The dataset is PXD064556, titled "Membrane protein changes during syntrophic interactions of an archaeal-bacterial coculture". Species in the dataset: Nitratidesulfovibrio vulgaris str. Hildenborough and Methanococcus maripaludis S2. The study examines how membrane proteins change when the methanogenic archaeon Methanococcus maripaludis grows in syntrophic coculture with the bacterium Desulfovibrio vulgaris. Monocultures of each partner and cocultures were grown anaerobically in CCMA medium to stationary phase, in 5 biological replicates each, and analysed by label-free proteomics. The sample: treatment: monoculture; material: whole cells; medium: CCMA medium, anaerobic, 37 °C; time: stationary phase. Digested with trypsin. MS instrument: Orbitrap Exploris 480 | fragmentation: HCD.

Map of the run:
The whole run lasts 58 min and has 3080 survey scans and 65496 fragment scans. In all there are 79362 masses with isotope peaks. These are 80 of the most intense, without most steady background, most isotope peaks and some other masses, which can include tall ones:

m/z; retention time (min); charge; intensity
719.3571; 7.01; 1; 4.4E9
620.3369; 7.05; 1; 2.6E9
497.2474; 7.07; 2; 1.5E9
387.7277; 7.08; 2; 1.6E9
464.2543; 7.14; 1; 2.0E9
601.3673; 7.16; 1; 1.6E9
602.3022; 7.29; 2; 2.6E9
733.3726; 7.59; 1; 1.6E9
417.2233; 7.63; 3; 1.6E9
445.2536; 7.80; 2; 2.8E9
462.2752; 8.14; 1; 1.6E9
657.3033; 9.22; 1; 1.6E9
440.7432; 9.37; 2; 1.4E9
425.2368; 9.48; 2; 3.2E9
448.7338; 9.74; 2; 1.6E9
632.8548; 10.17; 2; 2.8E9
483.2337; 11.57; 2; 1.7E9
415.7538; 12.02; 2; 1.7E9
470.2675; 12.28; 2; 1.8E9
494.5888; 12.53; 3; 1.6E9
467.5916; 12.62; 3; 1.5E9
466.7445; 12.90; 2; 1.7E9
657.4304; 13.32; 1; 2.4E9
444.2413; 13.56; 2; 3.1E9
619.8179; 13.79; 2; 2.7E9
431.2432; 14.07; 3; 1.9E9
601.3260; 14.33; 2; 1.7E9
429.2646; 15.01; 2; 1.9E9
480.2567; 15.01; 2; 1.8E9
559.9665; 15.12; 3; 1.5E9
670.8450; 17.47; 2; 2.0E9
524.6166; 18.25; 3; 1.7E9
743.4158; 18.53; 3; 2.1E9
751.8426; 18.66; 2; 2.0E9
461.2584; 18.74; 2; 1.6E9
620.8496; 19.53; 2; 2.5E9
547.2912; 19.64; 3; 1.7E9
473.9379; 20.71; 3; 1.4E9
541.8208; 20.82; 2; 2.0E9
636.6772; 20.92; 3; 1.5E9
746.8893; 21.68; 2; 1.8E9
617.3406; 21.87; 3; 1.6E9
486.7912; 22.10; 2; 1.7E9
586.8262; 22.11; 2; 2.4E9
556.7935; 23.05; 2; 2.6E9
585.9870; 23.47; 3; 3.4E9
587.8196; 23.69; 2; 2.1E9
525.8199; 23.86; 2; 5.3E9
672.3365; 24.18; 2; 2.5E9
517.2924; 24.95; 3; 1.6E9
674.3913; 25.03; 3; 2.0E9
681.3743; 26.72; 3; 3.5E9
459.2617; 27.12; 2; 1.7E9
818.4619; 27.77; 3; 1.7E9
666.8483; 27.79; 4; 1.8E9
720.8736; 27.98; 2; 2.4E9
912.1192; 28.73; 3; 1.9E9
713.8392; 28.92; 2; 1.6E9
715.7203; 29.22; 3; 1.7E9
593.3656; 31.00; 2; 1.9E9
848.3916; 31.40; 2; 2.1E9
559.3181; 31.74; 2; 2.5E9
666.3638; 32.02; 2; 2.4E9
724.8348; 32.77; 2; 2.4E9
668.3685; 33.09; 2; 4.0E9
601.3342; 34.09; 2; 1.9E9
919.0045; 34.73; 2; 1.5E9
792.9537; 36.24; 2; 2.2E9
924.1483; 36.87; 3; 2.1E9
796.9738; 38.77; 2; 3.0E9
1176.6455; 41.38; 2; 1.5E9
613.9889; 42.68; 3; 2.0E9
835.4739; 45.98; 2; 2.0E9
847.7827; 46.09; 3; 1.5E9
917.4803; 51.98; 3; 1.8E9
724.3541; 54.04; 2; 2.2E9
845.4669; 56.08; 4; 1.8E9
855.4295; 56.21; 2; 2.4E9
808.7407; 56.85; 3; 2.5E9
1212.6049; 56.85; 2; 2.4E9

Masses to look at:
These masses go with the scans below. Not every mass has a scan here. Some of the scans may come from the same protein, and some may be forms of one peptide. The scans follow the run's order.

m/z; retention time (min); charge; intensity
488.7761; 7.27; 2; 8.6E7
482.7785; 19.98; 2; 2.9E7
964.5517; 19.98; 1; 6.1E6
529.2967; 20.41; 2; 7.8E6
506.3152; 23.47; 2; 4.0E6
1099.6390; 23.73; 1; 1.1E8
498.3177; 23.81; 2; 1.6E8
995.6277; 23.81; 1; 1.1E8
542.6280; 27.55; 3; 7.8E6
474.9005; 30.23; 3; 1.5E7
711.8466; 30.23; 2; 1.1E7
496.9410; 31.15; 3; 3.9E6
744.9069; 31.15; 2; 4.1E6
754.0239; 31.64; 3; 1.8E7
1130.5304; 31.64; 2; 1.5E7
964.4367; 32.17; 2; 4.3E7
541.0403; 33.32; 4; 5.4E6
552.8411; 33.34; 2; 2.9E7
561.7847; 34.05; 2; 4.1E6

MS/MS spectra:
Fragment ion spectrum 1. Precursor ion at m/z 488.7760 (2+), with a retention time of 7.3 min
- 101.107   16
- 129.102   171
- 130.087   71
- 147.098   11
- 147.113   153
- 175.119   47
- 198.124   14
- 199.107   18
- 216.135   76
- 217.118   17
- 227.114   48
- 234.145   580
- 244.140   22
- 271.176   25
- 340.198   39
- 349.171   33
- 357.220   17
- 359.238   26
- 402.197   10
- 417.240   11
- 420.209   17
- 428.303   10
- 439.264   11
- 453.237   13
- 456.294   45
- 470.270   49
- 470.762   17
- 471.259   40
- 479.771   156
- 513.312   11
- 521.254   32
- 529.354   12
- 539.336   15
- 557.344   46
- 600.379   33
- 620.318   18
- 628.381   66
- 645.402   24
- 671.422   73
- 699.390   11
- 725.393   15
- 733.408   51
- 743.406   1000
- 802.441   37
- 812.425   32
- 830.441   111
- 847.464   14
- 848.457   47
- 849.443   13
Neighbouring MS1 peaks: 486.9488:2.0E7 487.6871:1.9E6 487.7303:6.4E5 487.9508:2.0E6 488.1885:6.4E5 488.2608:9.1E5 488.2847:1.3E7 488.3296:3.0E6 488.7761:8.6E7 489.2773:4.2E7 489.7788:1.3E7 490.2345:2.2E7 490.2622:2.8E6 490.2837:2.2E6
What each peak is: 147.113: y1; 234.145: y2; 349.171: y3; 420.209: y4; 521.254: y5; 620.318: y6; 733.408: y7; 244.140: b2; 357.220: b3; 456.294: b4; 557.344: b5; 628.381: b6; 743.406: b7; 830.441: b8; 129.102: y1-H2O; 130.087: y1-NH3; 216.135: y2-H2O; 217.118: y2-NH3; 402.197: y4-H2O; 227.114: b2-NH3; 340.198: b3-NH3; 439.264: b4-NH3; 539.336: b5-H2O; 725.393: b7-H2O; 812.425: b8-H2O; 600.379: a6; 802.441: a8; 479.771: parent-H2O 2+; 101.107: imm(K)
Best match: SRIVTADSK
Estimated probability: 0.99
Protein: Ketol-acid reductoisomerase (NADP(+)) (ilvC, Q6LZH4)

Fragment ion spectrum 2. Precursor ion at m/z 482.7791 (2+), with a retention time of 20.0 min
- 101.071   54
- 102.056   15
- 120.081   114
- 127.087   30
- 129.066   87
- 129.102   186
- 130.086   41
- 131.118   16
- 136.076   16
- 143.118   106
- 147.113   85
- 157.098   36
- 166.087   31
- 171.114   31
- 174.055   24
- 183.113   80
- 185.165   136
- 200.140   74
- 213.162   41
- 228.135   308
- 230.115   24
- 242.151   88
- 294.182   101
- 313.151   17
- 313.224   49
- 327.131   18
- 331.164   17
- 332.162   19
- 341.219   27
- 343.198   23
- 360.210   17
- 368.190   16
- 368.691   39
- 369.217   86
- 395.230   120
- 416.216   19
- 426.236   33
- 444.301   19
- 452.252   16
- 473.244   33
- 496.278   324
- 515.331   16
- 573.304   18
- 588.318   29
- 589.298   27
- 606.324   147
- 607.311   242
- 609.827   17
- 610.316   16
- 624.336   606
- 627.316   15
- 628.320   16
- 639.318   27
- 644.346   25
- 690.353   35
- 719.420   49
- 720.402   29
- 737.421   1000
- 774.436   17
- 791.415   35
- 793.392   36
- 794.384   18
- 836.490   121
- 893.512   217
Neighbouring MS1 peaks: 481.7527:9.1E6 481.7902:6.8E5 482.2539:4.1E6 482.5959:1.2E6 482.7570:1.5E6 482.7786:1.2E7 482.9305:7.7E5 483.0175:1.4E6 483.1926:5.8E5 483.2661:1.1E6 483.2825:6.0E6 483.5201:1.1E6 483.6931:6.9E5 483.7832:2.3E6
What each peak is: 147.113: y1; 294.182: y2; 395.230: y3; 496.278: y4; 624.336: y5; 737.421: y6; 369.217: y6 2+; 836.490: y7; 893.512: y8; 129.066: b2; 228.135: b3; 341.219: b4; 129.102: y1-H2O; 130.086: y1-NH3; 606.324: y5-H2O; 607.311: y5-NH3; 720.402: y6-NH3; 360.210: y6-H2O 2+; 452.252: b5-NH3; 101.071: a2; 200.140: a3; 313.224: a4; 157.098: int GV; 185.165: int VI-CO; 213.162: int VI; 230.115: int QT; 242.151: int IQ; 313.151: int QTT-H2O; 331.164: int QTT; 343.198: int IQT; 120.081: imm(F)
Best match: AGVIQTTFK
Estimated probability: 0.99
Protein: Ketol-acid reductoisomerase (NADP(+)) (ilvC, Q6LZH4)

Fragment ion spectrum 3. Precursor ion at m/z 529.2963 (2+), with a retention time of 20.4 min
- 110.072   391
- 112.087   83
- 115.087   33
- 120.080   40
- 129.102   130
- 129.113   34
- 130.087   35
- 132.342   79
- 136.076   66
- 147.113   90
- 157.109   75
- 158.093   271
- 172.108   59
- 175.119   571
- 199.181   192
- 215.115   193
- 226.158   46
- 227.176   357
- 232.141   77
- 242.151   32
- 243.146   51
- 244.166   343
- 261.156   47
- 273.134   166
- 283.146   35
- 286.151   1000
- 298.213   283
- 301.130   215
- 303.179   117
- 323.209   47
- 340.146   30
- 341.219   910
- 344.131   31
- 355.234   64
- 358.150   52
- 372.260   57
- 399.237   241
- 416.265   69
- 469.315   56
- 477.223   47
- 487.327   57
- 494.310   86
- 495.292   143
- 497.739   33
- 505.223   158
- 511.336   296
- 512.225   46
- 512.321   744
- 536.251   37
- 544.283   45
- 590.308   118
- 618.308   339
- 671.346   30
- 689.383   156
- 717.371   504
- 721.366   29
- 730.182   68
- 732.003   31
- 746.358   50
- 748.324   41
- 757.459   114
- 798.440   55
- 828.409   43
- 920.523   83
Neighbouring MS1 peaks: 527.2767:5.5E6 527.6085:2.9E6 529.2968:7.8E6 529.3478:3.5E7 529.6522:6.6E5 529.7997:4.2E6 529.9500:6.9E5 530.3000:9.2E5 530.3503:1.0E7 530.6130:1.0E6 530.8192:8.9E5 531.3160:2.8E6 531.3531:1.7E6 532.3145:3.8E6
What each peak is: 147.113: y1; 244.166: y2; 341.219: y3; 757.459: y7; 920.523: y8; 301.130: b2; 358.150: b3; 505.223: b4; 618.308: b5; 717.371: b6; 129.102: y1-H2O; 130.087: y1-NH3; 323.209: y3-H2O; 340.146: b3-H2O; 273.134: a2; 477.223: a4; 590.308: a5; 110.072: imm(H); 120.080: imm(F); 136.076: imm(Y)
Best match: HYGFIVPPK
Estimated probability: 0.99
Protein: Ketol-acid reductoisomerase (NADP(+)) (ilvC, Q6LZH4)

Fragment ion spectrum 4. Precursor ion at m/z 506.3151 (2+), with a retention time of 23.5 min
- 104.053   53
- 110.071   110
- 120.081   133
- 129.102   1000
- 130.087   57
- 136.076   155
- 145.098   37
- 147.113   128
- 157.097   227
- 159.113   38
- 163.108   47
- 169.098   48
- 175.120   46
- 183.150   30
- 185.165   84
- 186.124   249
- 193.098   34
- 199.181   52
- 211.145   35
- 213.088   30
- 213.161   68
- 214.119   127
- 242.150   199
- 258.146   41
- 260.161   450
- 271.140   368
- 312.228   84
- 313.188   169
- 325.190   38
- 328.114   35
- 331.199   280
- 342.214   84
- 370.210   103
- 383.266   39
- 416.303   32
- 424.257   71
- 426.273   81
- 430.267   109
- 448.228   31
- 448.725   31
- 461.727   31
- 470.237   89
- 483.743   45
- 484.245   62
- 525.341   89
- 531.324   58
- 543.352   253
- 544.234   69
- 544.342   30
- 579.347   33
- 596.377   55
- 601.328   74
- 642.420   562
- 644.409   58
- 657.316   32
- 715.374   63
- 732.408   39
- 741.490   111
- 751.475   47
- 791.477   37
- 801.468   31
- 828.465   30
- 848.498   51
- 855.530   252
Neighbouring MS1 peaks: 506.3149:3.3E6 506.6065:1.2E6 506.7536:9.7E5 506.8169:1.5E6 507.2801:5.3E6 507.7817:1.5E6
What each peak is: 147.113: y1; 260.161: y2; 331.199: y3; 430.267: y4; 543.352: y5; 642.420: y6; 741.490: y7; 855.530: y8; 157.097: b2; 271.140: b3; 370.210: b4; 130.087: y1-NH3; 242.150: y2-H2O; 313.188: y3-H2O; 129.102: a2; 342.214: a4; 185.165: int VL-CO; 186.124: int VN-CO; 213.161: int VL; 214.119: int VN; 312.228: int VVL; 383.266: int VLVA; 426.273: int NVVL
Best match: GVNVVLVAP[Oxidation]K
Estimated probability: 0.75
Protein: Ketol-acid reductoisomerase (NADP(+)) (ilvC, Q6LZH4), if the peptide is right

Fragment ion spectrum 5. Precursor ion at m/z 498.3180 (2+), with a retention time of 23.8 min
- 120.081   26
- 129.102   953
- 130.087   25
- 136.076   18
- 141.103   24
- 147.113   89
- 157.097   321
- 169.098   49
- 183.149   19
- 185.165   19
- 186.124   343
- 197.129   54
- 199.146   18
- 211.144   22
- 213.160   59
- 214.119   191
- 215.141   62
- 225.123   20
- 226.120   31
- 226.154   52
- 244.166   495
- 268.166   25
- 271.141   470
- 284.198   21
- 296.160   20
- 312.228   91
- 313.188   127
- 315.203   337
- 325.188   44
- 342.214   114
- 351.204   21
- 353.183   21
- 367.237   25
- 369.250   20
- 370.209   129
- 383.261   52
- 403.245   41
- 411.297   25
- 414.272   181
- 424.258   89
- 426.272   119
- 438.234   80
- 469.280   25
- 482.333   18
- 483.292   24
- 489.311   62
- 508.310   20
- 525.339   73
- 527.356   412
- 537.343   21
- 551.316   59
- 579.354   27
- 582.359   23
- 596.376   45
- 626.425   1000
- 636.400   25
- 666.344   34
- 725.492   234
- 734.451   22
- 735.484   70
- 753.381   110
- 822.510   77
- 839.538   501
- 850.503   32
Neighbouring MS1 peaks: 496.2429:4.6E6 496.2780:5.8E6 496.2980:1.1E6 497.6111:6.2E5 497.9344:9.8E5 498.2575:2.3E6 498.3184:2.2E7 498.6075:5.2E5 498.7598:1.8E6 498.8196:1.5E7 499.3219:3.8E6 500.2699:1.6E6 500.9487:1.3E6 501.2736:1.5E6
What each peak is: 147.113: y1; 244.166: y2; 315.203: y3; 414.272: y4; 527.356: y5; 626.425: y6; 725.492: y7; 839.538: y8; 157.097: b2; 271.141: b3; 370.209: b4; 469.280: b5; 582.359: b6; 130.087: y1-NH3; 226.154: y2-H2O; 822.510: y8-NH3; 353.183: b4-NH3; 734.451: b8-H2O; 129.102: a2; 342.214: a4; 489.311: parent-H2O 2+; 141.103: int AP-CO; 169.098: int AP; 185.165: int VL-CO; 186.124: int VN-CO; 199.146: int VV; 213.160: int VL; 214.119: int VN; 268.166: int VAP; 284.198: int LVA; 312.228: int VVL; 313.188: int VNV; 411.297: int VVLV; 426.272: int NVVL
Best match: GVNVVLVAPK
Estimated probability: 0.99
Protein: Ketol-acid reductoisomerase (NADP(+)) (ilvC, Q6LZH4)

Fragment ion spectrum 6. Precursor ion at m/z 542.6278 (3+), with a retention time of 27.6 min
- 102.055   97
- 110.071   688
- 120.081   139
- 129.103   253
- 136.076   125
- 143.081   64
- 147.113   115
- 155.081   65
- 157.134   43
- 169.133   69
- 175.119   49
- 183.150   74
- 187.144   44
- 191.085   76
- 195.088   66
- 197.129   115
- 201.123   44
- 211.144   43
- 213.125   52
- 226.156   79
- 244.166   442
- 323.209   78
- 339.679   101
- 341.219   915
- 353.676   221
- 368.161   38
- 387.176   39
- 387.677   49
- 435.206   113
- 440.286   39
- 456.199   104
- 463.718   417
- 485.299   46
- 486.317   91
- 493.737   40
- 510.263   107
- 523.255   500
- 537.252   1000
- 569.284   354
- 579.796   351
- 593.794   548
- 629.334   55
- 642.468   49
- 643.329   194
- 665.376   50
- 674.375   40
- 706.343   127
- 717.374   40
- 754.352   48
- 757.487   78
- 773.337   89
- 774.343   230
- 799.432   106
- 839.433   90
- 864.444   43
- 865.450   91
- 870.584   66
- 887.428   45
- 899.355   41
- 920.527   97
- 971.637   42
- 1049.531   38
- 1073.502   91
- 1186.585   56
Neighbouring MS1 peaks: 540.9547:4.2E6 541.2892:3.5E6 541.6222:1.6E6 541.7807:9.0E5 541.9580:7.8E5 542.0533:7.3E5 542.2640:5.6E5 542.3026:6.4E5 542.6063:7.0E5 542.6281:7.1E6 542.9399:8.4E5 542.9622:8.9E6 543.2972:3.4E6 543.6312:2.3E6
Relative to scan 3, the neutral mass is about 568.28 Da heavier. The peaks in common include scan 3's y1, y2, y3 and y8. Moved by the same mass: scan 3's b4 to 1073.502 (b9 here), b5 to 1186.585 (b10 here).
What each peak is: 147.113: y1; 244.166: y2; 341.219: y3; 440.286: y4; 920.527: y8; 195.088: b2; 456.199: b4; 569.284: b5; 706.343: b6; 353.676: b6 2+; 435.206: b7 2+; 463.718: b8 2+; 1073.502: b9; 537.252: b9 2+; 1186.585: b10; 593.794: b10 2+; 643.329: b11 2+; 129.103: y1-H2O; 226.156: y2-H2O; 323.209: y3-H2O; 169.133: int VP-CO; 197.129: int VP; 368.161: int YGF; 110.071: imm(H); 120.081: imm(F); 136.076: imm(Y)
Best match: HGFNIHYGFIVPPK
Estimated probability: 0.99
Protein: Ketol-acid reductoisomerase (NADP(+)) (ilvC, Q6LZH4)

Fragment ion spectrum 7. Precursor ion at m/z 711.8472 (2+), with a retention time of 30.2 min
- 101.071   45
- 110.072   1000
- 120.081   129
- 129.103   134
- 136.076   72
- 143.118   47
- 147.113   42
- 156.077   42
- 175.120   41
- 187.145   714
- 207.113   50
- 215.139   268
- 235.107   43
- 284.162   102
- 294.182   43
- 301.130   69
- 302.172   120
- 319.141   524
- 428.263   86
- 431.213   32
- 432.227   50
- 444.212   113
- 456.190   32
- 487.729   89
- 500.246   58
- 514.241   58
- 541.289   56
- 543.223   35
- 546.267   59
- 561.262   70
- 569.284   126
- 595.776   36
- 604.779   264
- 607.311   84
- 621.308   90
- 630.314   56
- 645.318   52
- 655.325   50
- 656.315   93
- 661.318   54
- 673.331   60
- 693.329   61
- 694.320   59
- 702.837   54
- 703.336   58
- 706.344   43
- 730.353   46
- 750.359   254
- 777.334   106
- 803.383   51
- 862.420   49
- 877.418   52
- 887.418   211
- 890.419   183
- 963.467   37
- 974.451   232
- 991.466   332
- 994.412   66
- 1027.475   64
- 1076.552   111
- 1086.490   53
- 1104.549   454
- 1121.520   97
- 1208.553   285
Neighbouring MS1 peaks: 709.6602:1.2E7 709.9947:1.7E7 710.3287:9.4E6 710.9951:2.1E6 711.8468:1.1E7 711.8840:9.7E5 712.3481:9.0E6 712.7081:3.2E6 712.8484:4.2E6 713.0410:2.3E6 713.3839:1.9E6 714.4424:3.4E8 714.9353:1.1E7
What each peak is: 319.141: y2; 432.227: y3; 546.267: y4; 750.359: y6; 887.418: y7; 444.212: y7 2+; 974.451: y8; 487.729: y8 2+; 1121.520: y9; 561.262: y9 2+; 1208.553: y10; 604.779: y10 2+; 661.318: y11 2+; 215.139: b2; 302.172: b3; 673.331: b6; 730.353: b7; 877.418: b8; 991.466: b9; 1104.549: b10; 621.308: b11 2+; 301.130: y2-H2O; 595.776: y10-H2O 2+; 284.162: b3-H2O; 655.325: b6-H2O; 187.145: a2; 963.467: a9; 1076.552: a10; 702.837: parent-H2O 2+; 703.336: parent-NH3 2+; 207.113: int SF-CO; 235.107: int SF; 110.072: imm(H); 120.081: imm(F); 136.076: imm(Y)
Best match: TLSFSHGFNIHY
Estimated probability: 0.99
Protein: Ketol-acid reductoisomerase (NADP(+)) (ilvC, Q6LZH4)

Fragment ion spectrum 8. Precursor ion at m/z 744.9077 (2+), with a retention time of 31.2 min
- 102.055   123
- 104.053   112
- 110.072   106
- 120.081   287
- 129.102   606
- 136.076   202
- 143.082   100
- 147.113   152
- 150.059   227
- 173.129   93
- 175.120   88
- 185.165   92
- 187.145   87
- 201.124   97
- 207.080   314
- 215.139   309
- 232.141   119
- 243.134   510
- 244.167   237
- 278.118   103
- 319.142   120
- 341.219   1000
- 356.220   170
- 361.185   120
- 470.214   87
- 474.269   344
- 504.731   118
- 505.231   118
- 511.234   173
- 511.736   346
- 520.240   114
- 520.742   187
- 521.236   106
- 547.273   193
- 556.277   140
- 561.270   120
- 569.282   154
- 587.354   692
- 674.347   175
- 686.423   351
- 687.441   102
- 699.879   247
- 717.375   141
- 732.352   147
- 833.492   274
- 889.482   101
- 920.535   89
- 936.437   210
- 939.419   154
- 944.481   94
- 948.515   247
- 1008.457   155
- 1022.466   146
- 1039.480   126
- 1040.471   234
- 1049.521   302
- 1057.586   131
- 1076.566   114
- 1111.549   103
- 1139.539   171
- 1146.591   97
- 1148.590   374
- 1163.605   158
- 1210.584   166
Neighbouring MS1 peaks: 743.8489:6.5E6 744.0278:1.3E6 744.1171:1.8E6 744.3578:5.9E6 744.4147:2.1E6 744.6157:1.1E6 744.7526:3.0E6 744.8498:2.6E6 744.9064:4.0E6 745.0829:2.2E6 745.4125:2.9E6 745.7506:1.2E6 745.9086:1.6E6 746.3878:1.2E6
Compared with scan 6, the neutral mass is about 137.06 Da lighter. Shared peaks include that scan's y1, y2, y3 and y8. Shifted by that mass: scan 6's b4 to 319.142 (b3 here), b6 to 569.282 (b5 here), b9 to 936.437 (b8 here), b10 to 1049.521 (b9 here).
What each peak is: 147.113: y1; 244.167: y2; 341.219: y3; 920.535: y8; 1057.586: y9; 319.142: b3; 569.282: b5; 732.352: b6; 936.437: b8; 1049.521: b9; 1148.590: b10; 129.102: y1-H2O; 110.072: imm(H); 120.081: imm(F); 136.076: imm(Y)
Best match: GFNIHYGFIVPPK
Estimated probability: 0.99
Protein: Ketol-acid reductoisomerase (NADP(+)) (ilvC, Q6LZH4)

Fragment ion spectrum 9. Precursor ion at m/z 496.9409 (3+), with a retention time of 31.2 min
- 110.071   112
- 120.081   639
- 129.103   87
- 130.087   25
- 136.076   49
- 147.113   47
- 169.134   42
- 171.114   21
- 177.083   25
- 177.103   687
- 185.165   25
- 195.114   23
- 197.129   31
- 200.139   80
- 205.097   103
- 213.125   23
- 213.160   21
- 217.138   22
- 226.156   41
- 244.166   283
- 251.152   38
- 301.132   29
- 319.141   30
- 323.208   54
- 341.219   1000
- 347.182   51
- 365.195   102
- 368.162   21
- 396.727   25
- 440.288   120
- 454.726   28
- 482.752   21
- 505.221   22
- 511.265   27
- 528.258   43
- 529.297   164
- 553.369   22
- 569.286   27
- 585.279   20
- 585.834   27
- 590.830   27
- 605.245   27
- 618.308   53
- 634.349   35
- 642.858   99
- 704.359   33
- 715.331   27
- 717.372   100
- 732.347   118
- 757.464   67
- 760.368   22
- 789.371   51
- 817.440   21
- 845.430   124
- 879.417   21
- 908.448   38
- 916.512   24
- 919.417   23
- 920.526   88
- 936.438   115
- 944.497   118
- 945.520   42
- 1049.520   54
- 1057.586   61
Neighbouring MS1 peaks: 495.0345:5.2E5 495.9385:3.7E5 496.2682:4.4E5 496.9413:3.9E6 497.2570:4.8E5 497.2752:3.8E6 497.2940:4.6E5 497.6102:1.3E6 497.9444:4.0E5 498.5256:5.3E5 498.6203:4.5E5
Same neutral mass as scan 8, in a different charge state and at about the same time. Shared peaks include scan 8's b6, b8, b9, y1, y2, y3, y8 and y9.
What each peak is: 147.113: y1; 244.166: y2; 341.219: y3; 171.114: y3 2+; 440.288: y4; 553.369: y5; 757.464: y7; 920.526: y8; 1057.586: y9; 529.297: y9 2+; 585.834: y10 2+; 642.858: y11 2+; 205.097: b2; 319.141: b3; 569.286: b5; 732.347: b6; 789.371: b7; 936.438: b8; 1049.520: b9; 129.103: y1-H2O; 130.087: y1-NH3; 226.156: y2-H2O; 323.208: y3-H2O; 634.349: y11-NH3 2+; 301.132: b3-H2O; 919.417: b8-NH3; 177.103: a2; 908.448: a8; 169.134: int VP-CO; 185.165: int IV-CO; 195.114: int PP; 197.129: int VP; 213.160: int IV; 251.152: int IH; 365.195: int NIH; 368.162: int YGF; 505.221: int HYGF; 528.258: int NIHY; 110.071: imm(H); 120.081: imm(F); 136.076: imm(Y)
Best match: GFNIHYGFIVPPK
Estimated probability: 0.99
Protein: Ketol-acid reductoisomerase (NADP(+)) (ilvC, Q6LZH4)

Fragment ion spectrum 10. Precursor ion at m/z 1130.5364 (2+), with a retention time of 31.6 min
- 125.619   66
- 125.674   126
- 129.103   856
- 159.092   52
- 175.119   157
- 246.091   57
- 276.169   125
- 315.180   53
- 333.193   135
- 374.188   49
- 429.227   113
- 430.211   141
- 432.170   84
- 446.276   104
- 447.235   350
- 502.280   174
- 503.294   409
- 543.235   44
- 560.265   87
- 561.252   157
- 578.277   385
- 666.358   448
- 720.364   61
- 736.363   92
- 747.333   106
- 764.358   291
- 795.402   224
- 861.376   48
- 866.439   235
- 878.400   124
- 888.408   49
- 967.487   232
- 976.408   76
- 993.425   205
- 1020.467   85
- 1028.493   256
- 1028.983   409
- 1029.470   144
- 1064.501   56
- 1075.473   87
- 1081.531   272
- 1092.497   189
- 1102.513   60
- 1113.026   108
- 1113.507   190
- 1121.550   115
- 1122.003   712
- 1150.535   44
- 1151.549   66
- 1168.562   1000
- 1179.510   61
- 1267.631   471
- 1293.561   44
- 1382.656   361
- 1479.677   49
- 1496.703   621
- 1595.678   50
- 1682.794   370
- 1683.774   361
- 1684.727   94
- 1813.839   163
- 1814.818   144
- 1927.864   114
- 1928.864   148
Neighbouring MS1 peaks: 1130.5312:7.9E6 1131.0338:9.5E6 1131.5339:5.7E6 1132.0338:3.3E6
What each peak is: 175.119: y1; 276.169: y2; 446.276: y4; 503.294: y5; 666.358: y6; 795.402: y7; 866.439: y8; 967.487: y9; 1081.531: y10; 1168.562: y11; 1267.631: y12; 1382.656: y13; 1496.703: y14; 1682.794: y15; 1927.864: y17; 1028.493: y18 2+; 333.193: b3; 447.235: b4; 578.277: b5; 764.358: b6; 878.400: b7; 993.425: b8; 1092.497: b9; 1293.561: b11; 1064.501: y10-NH3; 1479.677: y14-NH3; 315.180: b3-H2O; 429.227: b4-H2O; 430.211: b4-NH3; 560.265: b5-H2O; 561.252: b5-NH3; 747.333: b6-NH3; 861.376: b7-NH3; 976.408: b8-NH3; 1075.473: b9-NH3; 736.363: a6; 246.091: int NM; 374.188: int KNM; 432.170: int NMW; 159.092: imm(W); 1928.864: y17 isotope
Best match: GFKNMWNDVSNTAEYGGLTR
Estimated probability: 0.99
Protein: Ketol-acid reductoisomerase (NADP(+)) (ilvC, Q6LZH4)

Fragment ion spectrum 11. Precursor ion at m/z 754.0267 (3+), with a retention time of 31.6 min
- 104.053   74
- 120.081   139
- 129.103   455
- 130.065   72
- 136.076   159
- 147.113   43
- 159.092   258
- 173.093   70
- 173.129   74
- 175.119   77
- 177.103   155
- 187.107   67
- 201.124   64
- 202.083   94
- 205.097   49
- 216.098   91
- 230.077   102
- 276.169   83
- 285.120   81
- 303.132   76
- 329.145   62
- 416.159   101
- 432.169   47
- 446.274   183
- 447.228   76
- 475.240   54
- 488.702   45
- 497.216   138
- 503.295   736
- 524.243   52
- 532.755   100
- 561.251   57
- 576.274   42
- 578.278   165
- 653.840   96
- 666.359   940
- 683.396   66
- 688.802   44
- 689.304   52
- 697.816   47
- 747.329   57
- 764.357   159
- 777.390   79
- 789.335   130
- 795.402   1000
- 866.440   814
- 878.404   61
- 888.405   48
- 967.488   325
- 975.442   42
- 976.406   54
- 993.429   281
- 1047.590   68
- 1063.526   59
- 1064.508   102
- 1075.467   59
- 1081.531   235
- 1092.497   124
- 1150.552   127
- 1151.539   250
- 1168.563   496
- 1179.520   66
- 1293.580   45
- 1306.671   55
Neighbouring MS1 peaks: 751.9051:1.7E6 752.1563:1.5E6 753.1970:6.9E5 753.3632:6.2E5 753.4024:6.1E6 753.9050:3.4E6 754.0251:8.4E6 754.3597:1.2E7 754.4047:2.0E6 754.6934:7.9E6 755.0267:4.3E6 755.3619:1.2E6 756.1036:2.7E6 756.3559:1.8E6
Same neutral mass as scan 10, at another charge and at about the same time. The peaks in common include scan 10's y4, y5, y6, y7, y8, y9, y10 and y11.
What each peak is: 175.119: y1; 276.169: y2; 446.274: y4; 503.295: y5; 666.359: y6; 795.402: y7; 866.440: y8; 967.488: y9; 1081.531: y10; 1168.563: y11; 205.097: b2; 578.278: b5; 764.357: b6; 878.404: b7; 993.429: b8; 497.216: b8 2+; 1092.497: b9; 1179.520: b10; 1293.580: b11; 697.816: b12 2+; 777.390: y7-H2O; 475.240: y9-H2O 2+; 1063.526: y10-H2O; 1064.508: y10-NH3; 532.755: y10-NH3 2+; 1150.552: y11-H2O; 1151.539: y11-NH3; 576.274: y11-NH3 2+; 561.251: b5-NH3; 747.329: b6-NH3; 976.406: b8-NH3; 488.702: b8-NH3 2+; 1075.467: b9-NH3; 688.802: b12-H2O 2+; 689.304: b12-NH3 2+; 789.335: b14-NH3 2+; 177.103: a2; 173.093: int TA; 187.107: int VS; 202.083: int SN; 216.098: int NT; 230.077: int ND; 285.120: int SNT-H2O; 303.132: int SNT; 329.145: int NDV; 416.159: int WND; 432.169: int NMW; 104.053: imm(M); 120.081: imm(F); 136.076: imm(Y); 159.092: imm(W)
Best match: GFKNMWNDVSNTAEYGGLTR
Estimated probability: 0.99
Protein: Ketol-acid reductoisomerase (NADP(+)) (ilvC, Q6LZH4)

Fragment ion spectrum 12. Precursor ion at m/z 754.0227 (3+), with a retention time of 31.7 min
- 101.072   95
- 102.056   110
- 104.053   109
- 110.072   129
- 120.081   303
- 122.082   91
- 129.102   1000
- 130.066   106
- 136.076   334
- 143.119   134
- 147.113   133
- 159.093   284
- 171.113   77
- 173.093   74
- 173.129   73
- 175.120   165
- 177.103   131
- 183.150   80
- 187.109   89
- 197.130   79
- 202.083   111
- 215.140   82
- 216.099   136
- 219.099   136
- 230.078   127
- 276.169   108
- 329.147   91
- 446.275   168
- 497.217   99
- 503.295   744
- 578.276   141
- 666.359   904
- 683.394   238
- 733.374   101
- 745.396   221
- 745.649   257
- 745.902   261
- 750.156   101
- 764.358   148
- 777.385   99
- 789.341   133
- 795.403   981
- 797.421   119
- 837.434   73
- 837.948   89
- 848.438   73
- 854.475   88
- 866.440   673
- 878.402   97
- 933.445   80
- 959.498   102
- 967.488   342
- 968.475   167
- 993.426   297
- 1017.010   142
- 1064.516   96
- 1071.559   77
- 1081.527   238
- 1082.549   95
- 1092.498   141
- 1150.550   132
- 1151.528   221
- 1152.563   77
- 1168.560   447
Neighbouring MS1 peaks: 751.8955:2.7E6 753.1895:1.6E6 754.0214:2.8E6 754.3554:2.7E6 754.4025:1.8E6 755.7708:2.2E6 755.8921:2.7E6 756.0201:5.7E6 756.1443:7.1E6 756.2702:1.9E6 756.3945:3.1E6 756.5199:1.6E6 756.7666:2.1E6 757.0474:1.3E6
Same neutral mass as scan 10, in a different charge state and at about the same time. Shared peaks include scan 10's y4, y5, y6, y7, y8, y9, y10 and y11.
What each peak is: 175.120: y1; 276.169: y2; 446.275: y4; 503.295: y5; 666.359: y6; 795.403: y7; 866.440: y8; 967.488: y9; 1081.527: y10; 1168.560: y11; 578.276: b5; 764.358: b6; 878.402: b7; 993.426: b8; 497.217: b8 2+; 1092.498: b9; 777.385: y7-H2O; 848.438: y8-H2O; 1150.550: y11-H2O; 1151.528: y11-NH3; 789.341: b14-NH3 2+; 177.103: a2; 143.119: int GL-CO; 171.113: int GL; 173.093: int TA; 187.109: int VS; 197.130: int LT-H2O; 202.083: int SN; 215.140: int LT; 216.099: int NT; 230.078: int ND; 329.147: int NDV; 102.056: imm(E); 104.053: imm(M); 120.081: imm(F); 136.076: imm(Y); 159.093: imm(W)
Best match: GFKNMWNDVSNTAEYGGLTR
Estimated probability: 0.99
Protein: Ketol-acid reductoisomerase (NADP(+)) (ilvC, Q6LZH4)

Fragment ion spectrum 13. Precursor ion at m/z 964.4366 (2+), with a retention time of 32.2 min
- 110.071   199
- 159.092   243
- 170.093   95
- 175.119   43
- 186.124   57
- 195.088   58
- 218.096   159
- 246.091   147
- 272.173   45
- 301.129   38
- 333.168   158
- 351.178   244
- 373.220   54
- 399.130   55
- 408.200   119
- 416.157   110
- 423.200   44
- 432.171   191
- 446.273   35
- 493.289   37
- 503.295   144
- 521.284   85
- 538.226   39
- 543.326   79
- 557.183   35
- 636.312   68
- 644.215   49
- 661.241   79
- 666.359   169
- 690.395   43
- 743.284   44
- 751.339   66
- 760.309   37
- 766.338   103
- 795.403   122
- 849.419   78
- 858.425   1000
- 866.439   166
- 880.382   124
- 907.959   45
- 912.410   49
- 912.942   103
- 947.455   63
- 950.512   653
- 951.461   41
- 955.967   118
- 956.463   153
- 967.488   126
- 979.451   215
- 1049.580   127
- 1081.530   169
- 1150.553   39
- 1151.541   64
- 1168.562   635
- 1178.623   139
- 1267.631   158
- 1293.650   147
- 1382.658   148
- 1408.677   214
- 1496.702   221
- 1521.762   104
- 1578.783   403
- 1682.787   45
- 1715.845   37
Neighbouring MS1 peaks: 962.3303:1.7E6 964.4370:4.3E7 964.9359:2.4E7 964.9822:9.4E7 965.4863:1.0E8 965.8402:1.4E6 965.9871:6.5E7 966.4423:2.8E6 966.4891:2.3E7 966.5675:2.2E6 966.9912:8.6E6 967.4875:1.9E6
Relative to scan 12, the neutral mass is about 332.19 Da lighter. The peaks in common include scan 12's y4, y5, y6, y7, y8, y9, y10 and y11. Shifted by that mass: scan 12's b5 to 246.091 (b2 here), b6 to 432.171 (b3 here), b8 to 661.241 (b5 here), b9 to 760.309 (b6 here).
What each peak is: 175.119: y1; 446.273: y4; 503.295: y5; 666.359: y6; 795.403: y7; 866.439: y8; 967.488: y9; 1081.530: y10; 1168.562: y11; 1267.631: y12; 1382.658: y13; 1496.702: y14; 1682.787: y15; 246.091: b2; 432.171: b3; 661.241: b5; 760.309: b6; 849.419: y8-NH3; 1150.553: y11-H2O; 1151.541: y11-NH3; 644.215: b5-NH3; 743.284: b6-NH3; 218.096: a2; 416.157: int WND; 159.092: imm(W)
Best match: NMWNDVSNTAEYGGLTR
Estimated probability: 0.99
Protein: Ketol-acid reductoisomerase (NADP(+)) (ilvC, Q6LZH4)
Further peaks fit a co-eluting peptide: NVHGLDDEVPYFGITPR/2 at m/z 964.98, with 272.173: y2; 351.178: b3; 373.220: y3; 408.200: b4; 521.284: b5; 543.326: y5; 636.312: b6; 690.395: y6; 751.339: b7; 880.382: b8; 950.512: y8; 979.451: b9; 1049.580: y9; 1178.623: y10; 1293.650: y11; 1408.677: y12; 1521.762: y13; 1578.783: y14; 1715.845: y15

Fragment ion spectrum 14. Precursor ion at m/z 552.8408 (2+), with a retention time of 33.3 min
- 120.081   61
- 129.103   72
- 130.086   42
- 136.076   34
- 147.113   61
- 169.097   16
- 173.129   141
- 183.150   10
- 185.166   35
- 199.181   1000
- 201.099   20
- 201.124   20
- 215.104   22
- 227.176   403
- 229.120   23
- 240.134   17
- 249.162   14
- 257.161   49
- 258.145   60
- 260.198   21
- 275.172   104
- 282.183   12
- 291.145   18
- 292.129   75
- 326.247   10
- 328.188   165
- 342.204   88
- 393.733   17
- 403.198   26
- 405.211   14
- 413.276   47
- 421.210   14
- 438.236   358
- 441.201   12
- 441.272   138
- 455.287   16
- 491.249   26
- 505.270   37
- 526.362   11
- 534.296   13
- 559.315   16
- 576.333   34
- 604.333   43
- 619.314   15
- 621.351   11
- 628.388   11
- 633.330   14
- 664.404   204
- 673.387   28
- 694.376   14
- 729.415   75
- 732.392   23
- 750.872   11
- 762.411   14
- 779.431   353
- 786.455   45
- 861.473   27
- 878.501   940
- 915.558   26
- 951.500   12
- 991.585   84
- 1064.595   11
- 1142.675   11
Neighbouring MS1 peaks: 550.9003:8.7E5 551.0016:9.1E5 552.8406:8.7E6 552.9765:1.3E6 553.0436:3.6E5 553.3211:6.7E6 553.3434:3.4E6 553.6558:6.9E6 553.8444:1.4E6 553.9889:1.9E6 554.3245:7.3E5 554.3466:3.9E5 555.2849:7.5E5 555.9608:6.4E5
What each peak is: 147.113: y1; 275.172: y2; 438.236: y3; 664.404: y5; 779.431: y6; 878.501: y7; 991.585: y8; 227.176: b2; 326.247: b3; 441.272: b4; 129.103: y1-H2O; 130.086: y1-NH3; 257.161: y2-H2O; 258.145: y2-NH3; 421.210: y3-NH3; 534.296: y4-NH3; 762.411: y6-NH3; 861.473: y7-NH3; 199.181: a2; 413.276: a4; 201.124: int DL-CO; 215.104: int VD; 229.120: int DL; 292.129: int YQ; 328.188: int IVD; 342.204: int DLI; 405.211: int IYQ; 505.270: int DLIY; 136.076: imm(Y)
Best match: LIVDLIYQK
Estimated probability: 0.99
Protein: Ketol-acid reductoisomerase (NADP(+)) (ilvC, Q6LZH4)

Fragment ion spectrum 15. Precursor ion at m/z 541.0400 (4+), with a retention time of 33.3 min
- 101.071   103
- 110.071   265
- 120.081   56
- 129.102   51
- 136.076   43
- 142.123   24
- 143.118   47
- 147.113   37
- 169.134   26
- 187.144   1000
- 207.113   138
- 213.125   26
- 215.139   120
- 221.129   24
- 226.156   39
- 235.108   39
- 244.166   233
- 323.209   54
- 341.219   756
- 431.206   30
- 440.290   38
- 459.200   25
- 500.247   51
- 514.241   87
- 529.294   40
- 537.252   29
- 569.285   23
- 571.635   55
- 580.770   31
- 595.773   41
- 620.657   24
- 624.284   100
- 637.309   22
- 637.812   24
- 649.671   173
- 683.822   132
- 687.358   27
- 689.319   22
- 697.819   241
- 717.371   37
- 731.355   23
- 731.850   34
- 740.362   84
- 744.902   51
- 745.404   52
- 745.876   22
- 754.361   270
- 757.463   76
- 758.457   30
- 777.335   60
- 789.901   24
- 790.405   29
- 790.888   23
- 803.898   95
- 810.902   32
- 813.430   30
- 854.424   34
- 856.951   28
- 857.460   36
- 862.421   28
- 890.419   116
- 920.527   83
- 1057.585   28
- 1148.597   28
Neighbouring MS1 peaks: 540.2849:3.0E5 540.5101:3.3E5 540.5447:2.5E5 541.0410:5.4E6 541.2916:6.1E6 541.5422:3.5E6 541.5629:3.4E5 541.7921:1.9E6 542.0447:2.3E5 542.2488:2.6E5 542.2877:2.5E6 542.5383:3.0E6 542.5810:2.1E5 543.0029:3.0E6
Relative to scan 6, this peptide measures about 535.27 Da heavier. Recurring here: scan 6's y1, y2, y3, y4 and y8. Moved by the same mass, divided by the ion's charge: that scan's b8 2+ to 731.355 (b13 2+ here).
What each peak is: 147.113: y1; 244.166: y2; 341.219: y3; 440.290: y4; 757.463: y7; 920.527: y8; 1057.585: y9; 529.294: y9 2+; 744.902: y13 2+; 813.430: y14 2+; 856.951: y15 2+; 571.635: y15 3+; 620.657: y16 3+; 649.671: y17 3+; 687.358: y18 3+; 215.139: b2; 731.355: b13 2+; 129.102: y1-H2O; 226.156: y2-H2O; 323.209: y3-H2O; 187.144: a2; 207.113: int SF-CO; 235.108: int SF; 459.200: int SFSH; 110.071: imm(H); 120.081: imm(F); 136.076: imm(Y); 745.404: y13 2+ isotope; 857.460: y15 2+ isotope
Best match: TLSFSHGFNIHYGFIVPPK
Estimated probability: 0.99
Protein: Ketol-acid reductoisomerase (NADP(+)) (ilvC, Q6LZH4)

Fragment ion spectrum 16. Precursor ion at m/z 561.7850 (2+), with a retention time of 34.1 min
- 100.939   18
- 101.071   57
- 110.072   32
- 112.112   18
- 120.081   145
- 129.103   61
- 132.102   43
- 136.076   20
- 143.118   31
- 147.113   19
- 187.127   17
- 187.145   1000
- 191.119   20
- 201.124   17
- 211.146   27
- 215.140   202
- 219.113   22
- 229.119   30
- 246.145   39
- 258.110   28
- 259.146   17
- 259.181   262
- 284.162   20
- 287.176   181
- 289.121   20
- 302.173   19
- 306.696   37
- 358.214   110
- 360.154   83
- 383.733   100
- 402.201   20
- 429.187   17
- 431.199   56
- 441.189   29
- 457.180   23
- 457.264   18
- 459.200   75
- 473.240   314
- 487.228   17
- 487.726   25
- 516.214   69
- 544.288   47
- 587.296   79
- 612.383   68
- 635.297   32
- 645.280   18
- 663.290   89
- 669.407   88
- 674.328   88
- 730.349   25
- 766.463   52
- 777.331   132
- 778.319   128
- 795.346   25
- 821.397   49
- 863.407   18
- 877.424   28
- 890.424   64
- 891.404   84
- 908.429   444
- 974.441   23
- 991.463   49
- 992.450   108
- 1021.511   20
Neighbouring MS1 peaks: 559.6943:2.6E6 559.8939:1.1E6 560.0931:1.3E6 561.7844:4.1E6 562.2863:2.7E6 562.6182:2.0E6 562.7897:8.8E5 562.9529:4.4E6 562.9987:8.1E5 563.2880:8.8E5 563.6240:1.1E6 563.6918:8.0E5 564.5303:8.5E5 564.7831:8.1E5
Compared with scan 7, this peptide measures about 300.12 Da lighter. Shared peaks include scan 7's b2, b3, b7, b8 and b9. Moved by the same mass: that scan's y3 to 132.102 (y1 here), y4 to 246.145 (y2 here), y7 to 587.296 (y5 here), y8 to 674.328 (y6 here), y9 to 821.397 (y7 here).
What each peak is: 132.102: y1; 246.145: y2; 587.296: y5; 674.328: y6; 821.397: y7; 908.429: y8; 1021.511: y9; 215.140: b2; 302.173: b3; 730.349: b7; 877.424: b8; 991.463: b9; 229.119: y2-NH3; 402.201: y7-H2O 2+; 890.424: y8-H2O; 891.404: y8-NH3; 284.162: b3-H2O; 974.441: b9-NH3; 487.228: b9-H2O 2+; 487.726: b9-NH3 2+; 187.145: a2; 201.124: int LS; 429.187: int FSHG; 459.200: int SFSH; 110.072: imm(H); 120.081: imm(F)
Best match: TLSFSHGFNI
Estimated probability: 0.99
Protein: Ketol-acid reductoisomerase (NADP(+)) (ilvC, Q6LZH4)

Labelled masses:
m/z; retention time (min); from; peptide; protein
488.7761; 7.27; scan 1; SRIVTADSK; ilvC
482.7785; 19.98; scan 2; AGVIQTTFK; ilvC
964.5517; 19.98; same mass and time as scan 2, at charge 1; AGVIQTTFK; ilvC
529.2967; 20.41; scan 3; HYGFIVPPK; ilvC
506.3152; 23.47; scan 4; GVNVVLVAP[Oxidation]K (uncertain); ilvC, if the peptide is right
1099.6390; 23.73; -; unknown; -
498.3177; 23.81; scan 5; GVNVVLVAPK; ilvC
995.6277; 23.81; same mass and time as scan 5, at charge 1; GVNVVLVAPK; ilvC
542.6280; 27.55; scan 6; HGFNIHYGFIVPPK; ilvC
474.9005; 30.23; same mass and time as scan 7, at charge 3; TLSFSHGFNIHY; ilvC
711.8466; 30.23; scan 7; TLSFSHGFNIHY; ilvC
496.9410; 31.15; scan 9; GFNIHYGFIVPPK; ilvC
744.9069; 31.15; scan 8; GFNIHYGFIVPPK; ilvC
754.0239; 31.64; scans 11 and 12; GFKNMWNDVSNTAEYGGLTR; ilvC
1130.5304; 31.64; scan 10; GFKNMWNDVSNTAEYGGLTR; ilvC
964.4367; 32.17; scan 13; NMWNDVSNTAEYGGLTR; ilvC
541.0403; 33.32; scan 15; TLSFSHGFNIHYGFIVPPK; ilvC
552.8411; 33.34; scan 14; LIVDLIYQK; ilvC
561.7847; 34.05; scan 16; TLSFSHGFNI; ilvC

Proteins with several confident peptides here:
- Scans 1, 2, 3, 5, 6, 7, 8, 9, 10, 11, 12, 13, 14, 15 and 16: 12 peptides of Ketol-acid reductoisomerase (NADP(+)) (ilvC, Q6LZH4). These scans cover residues 102-130, 176-184, 233-261 and 263-271 of its 330 residues. Scan 4 may belong here too.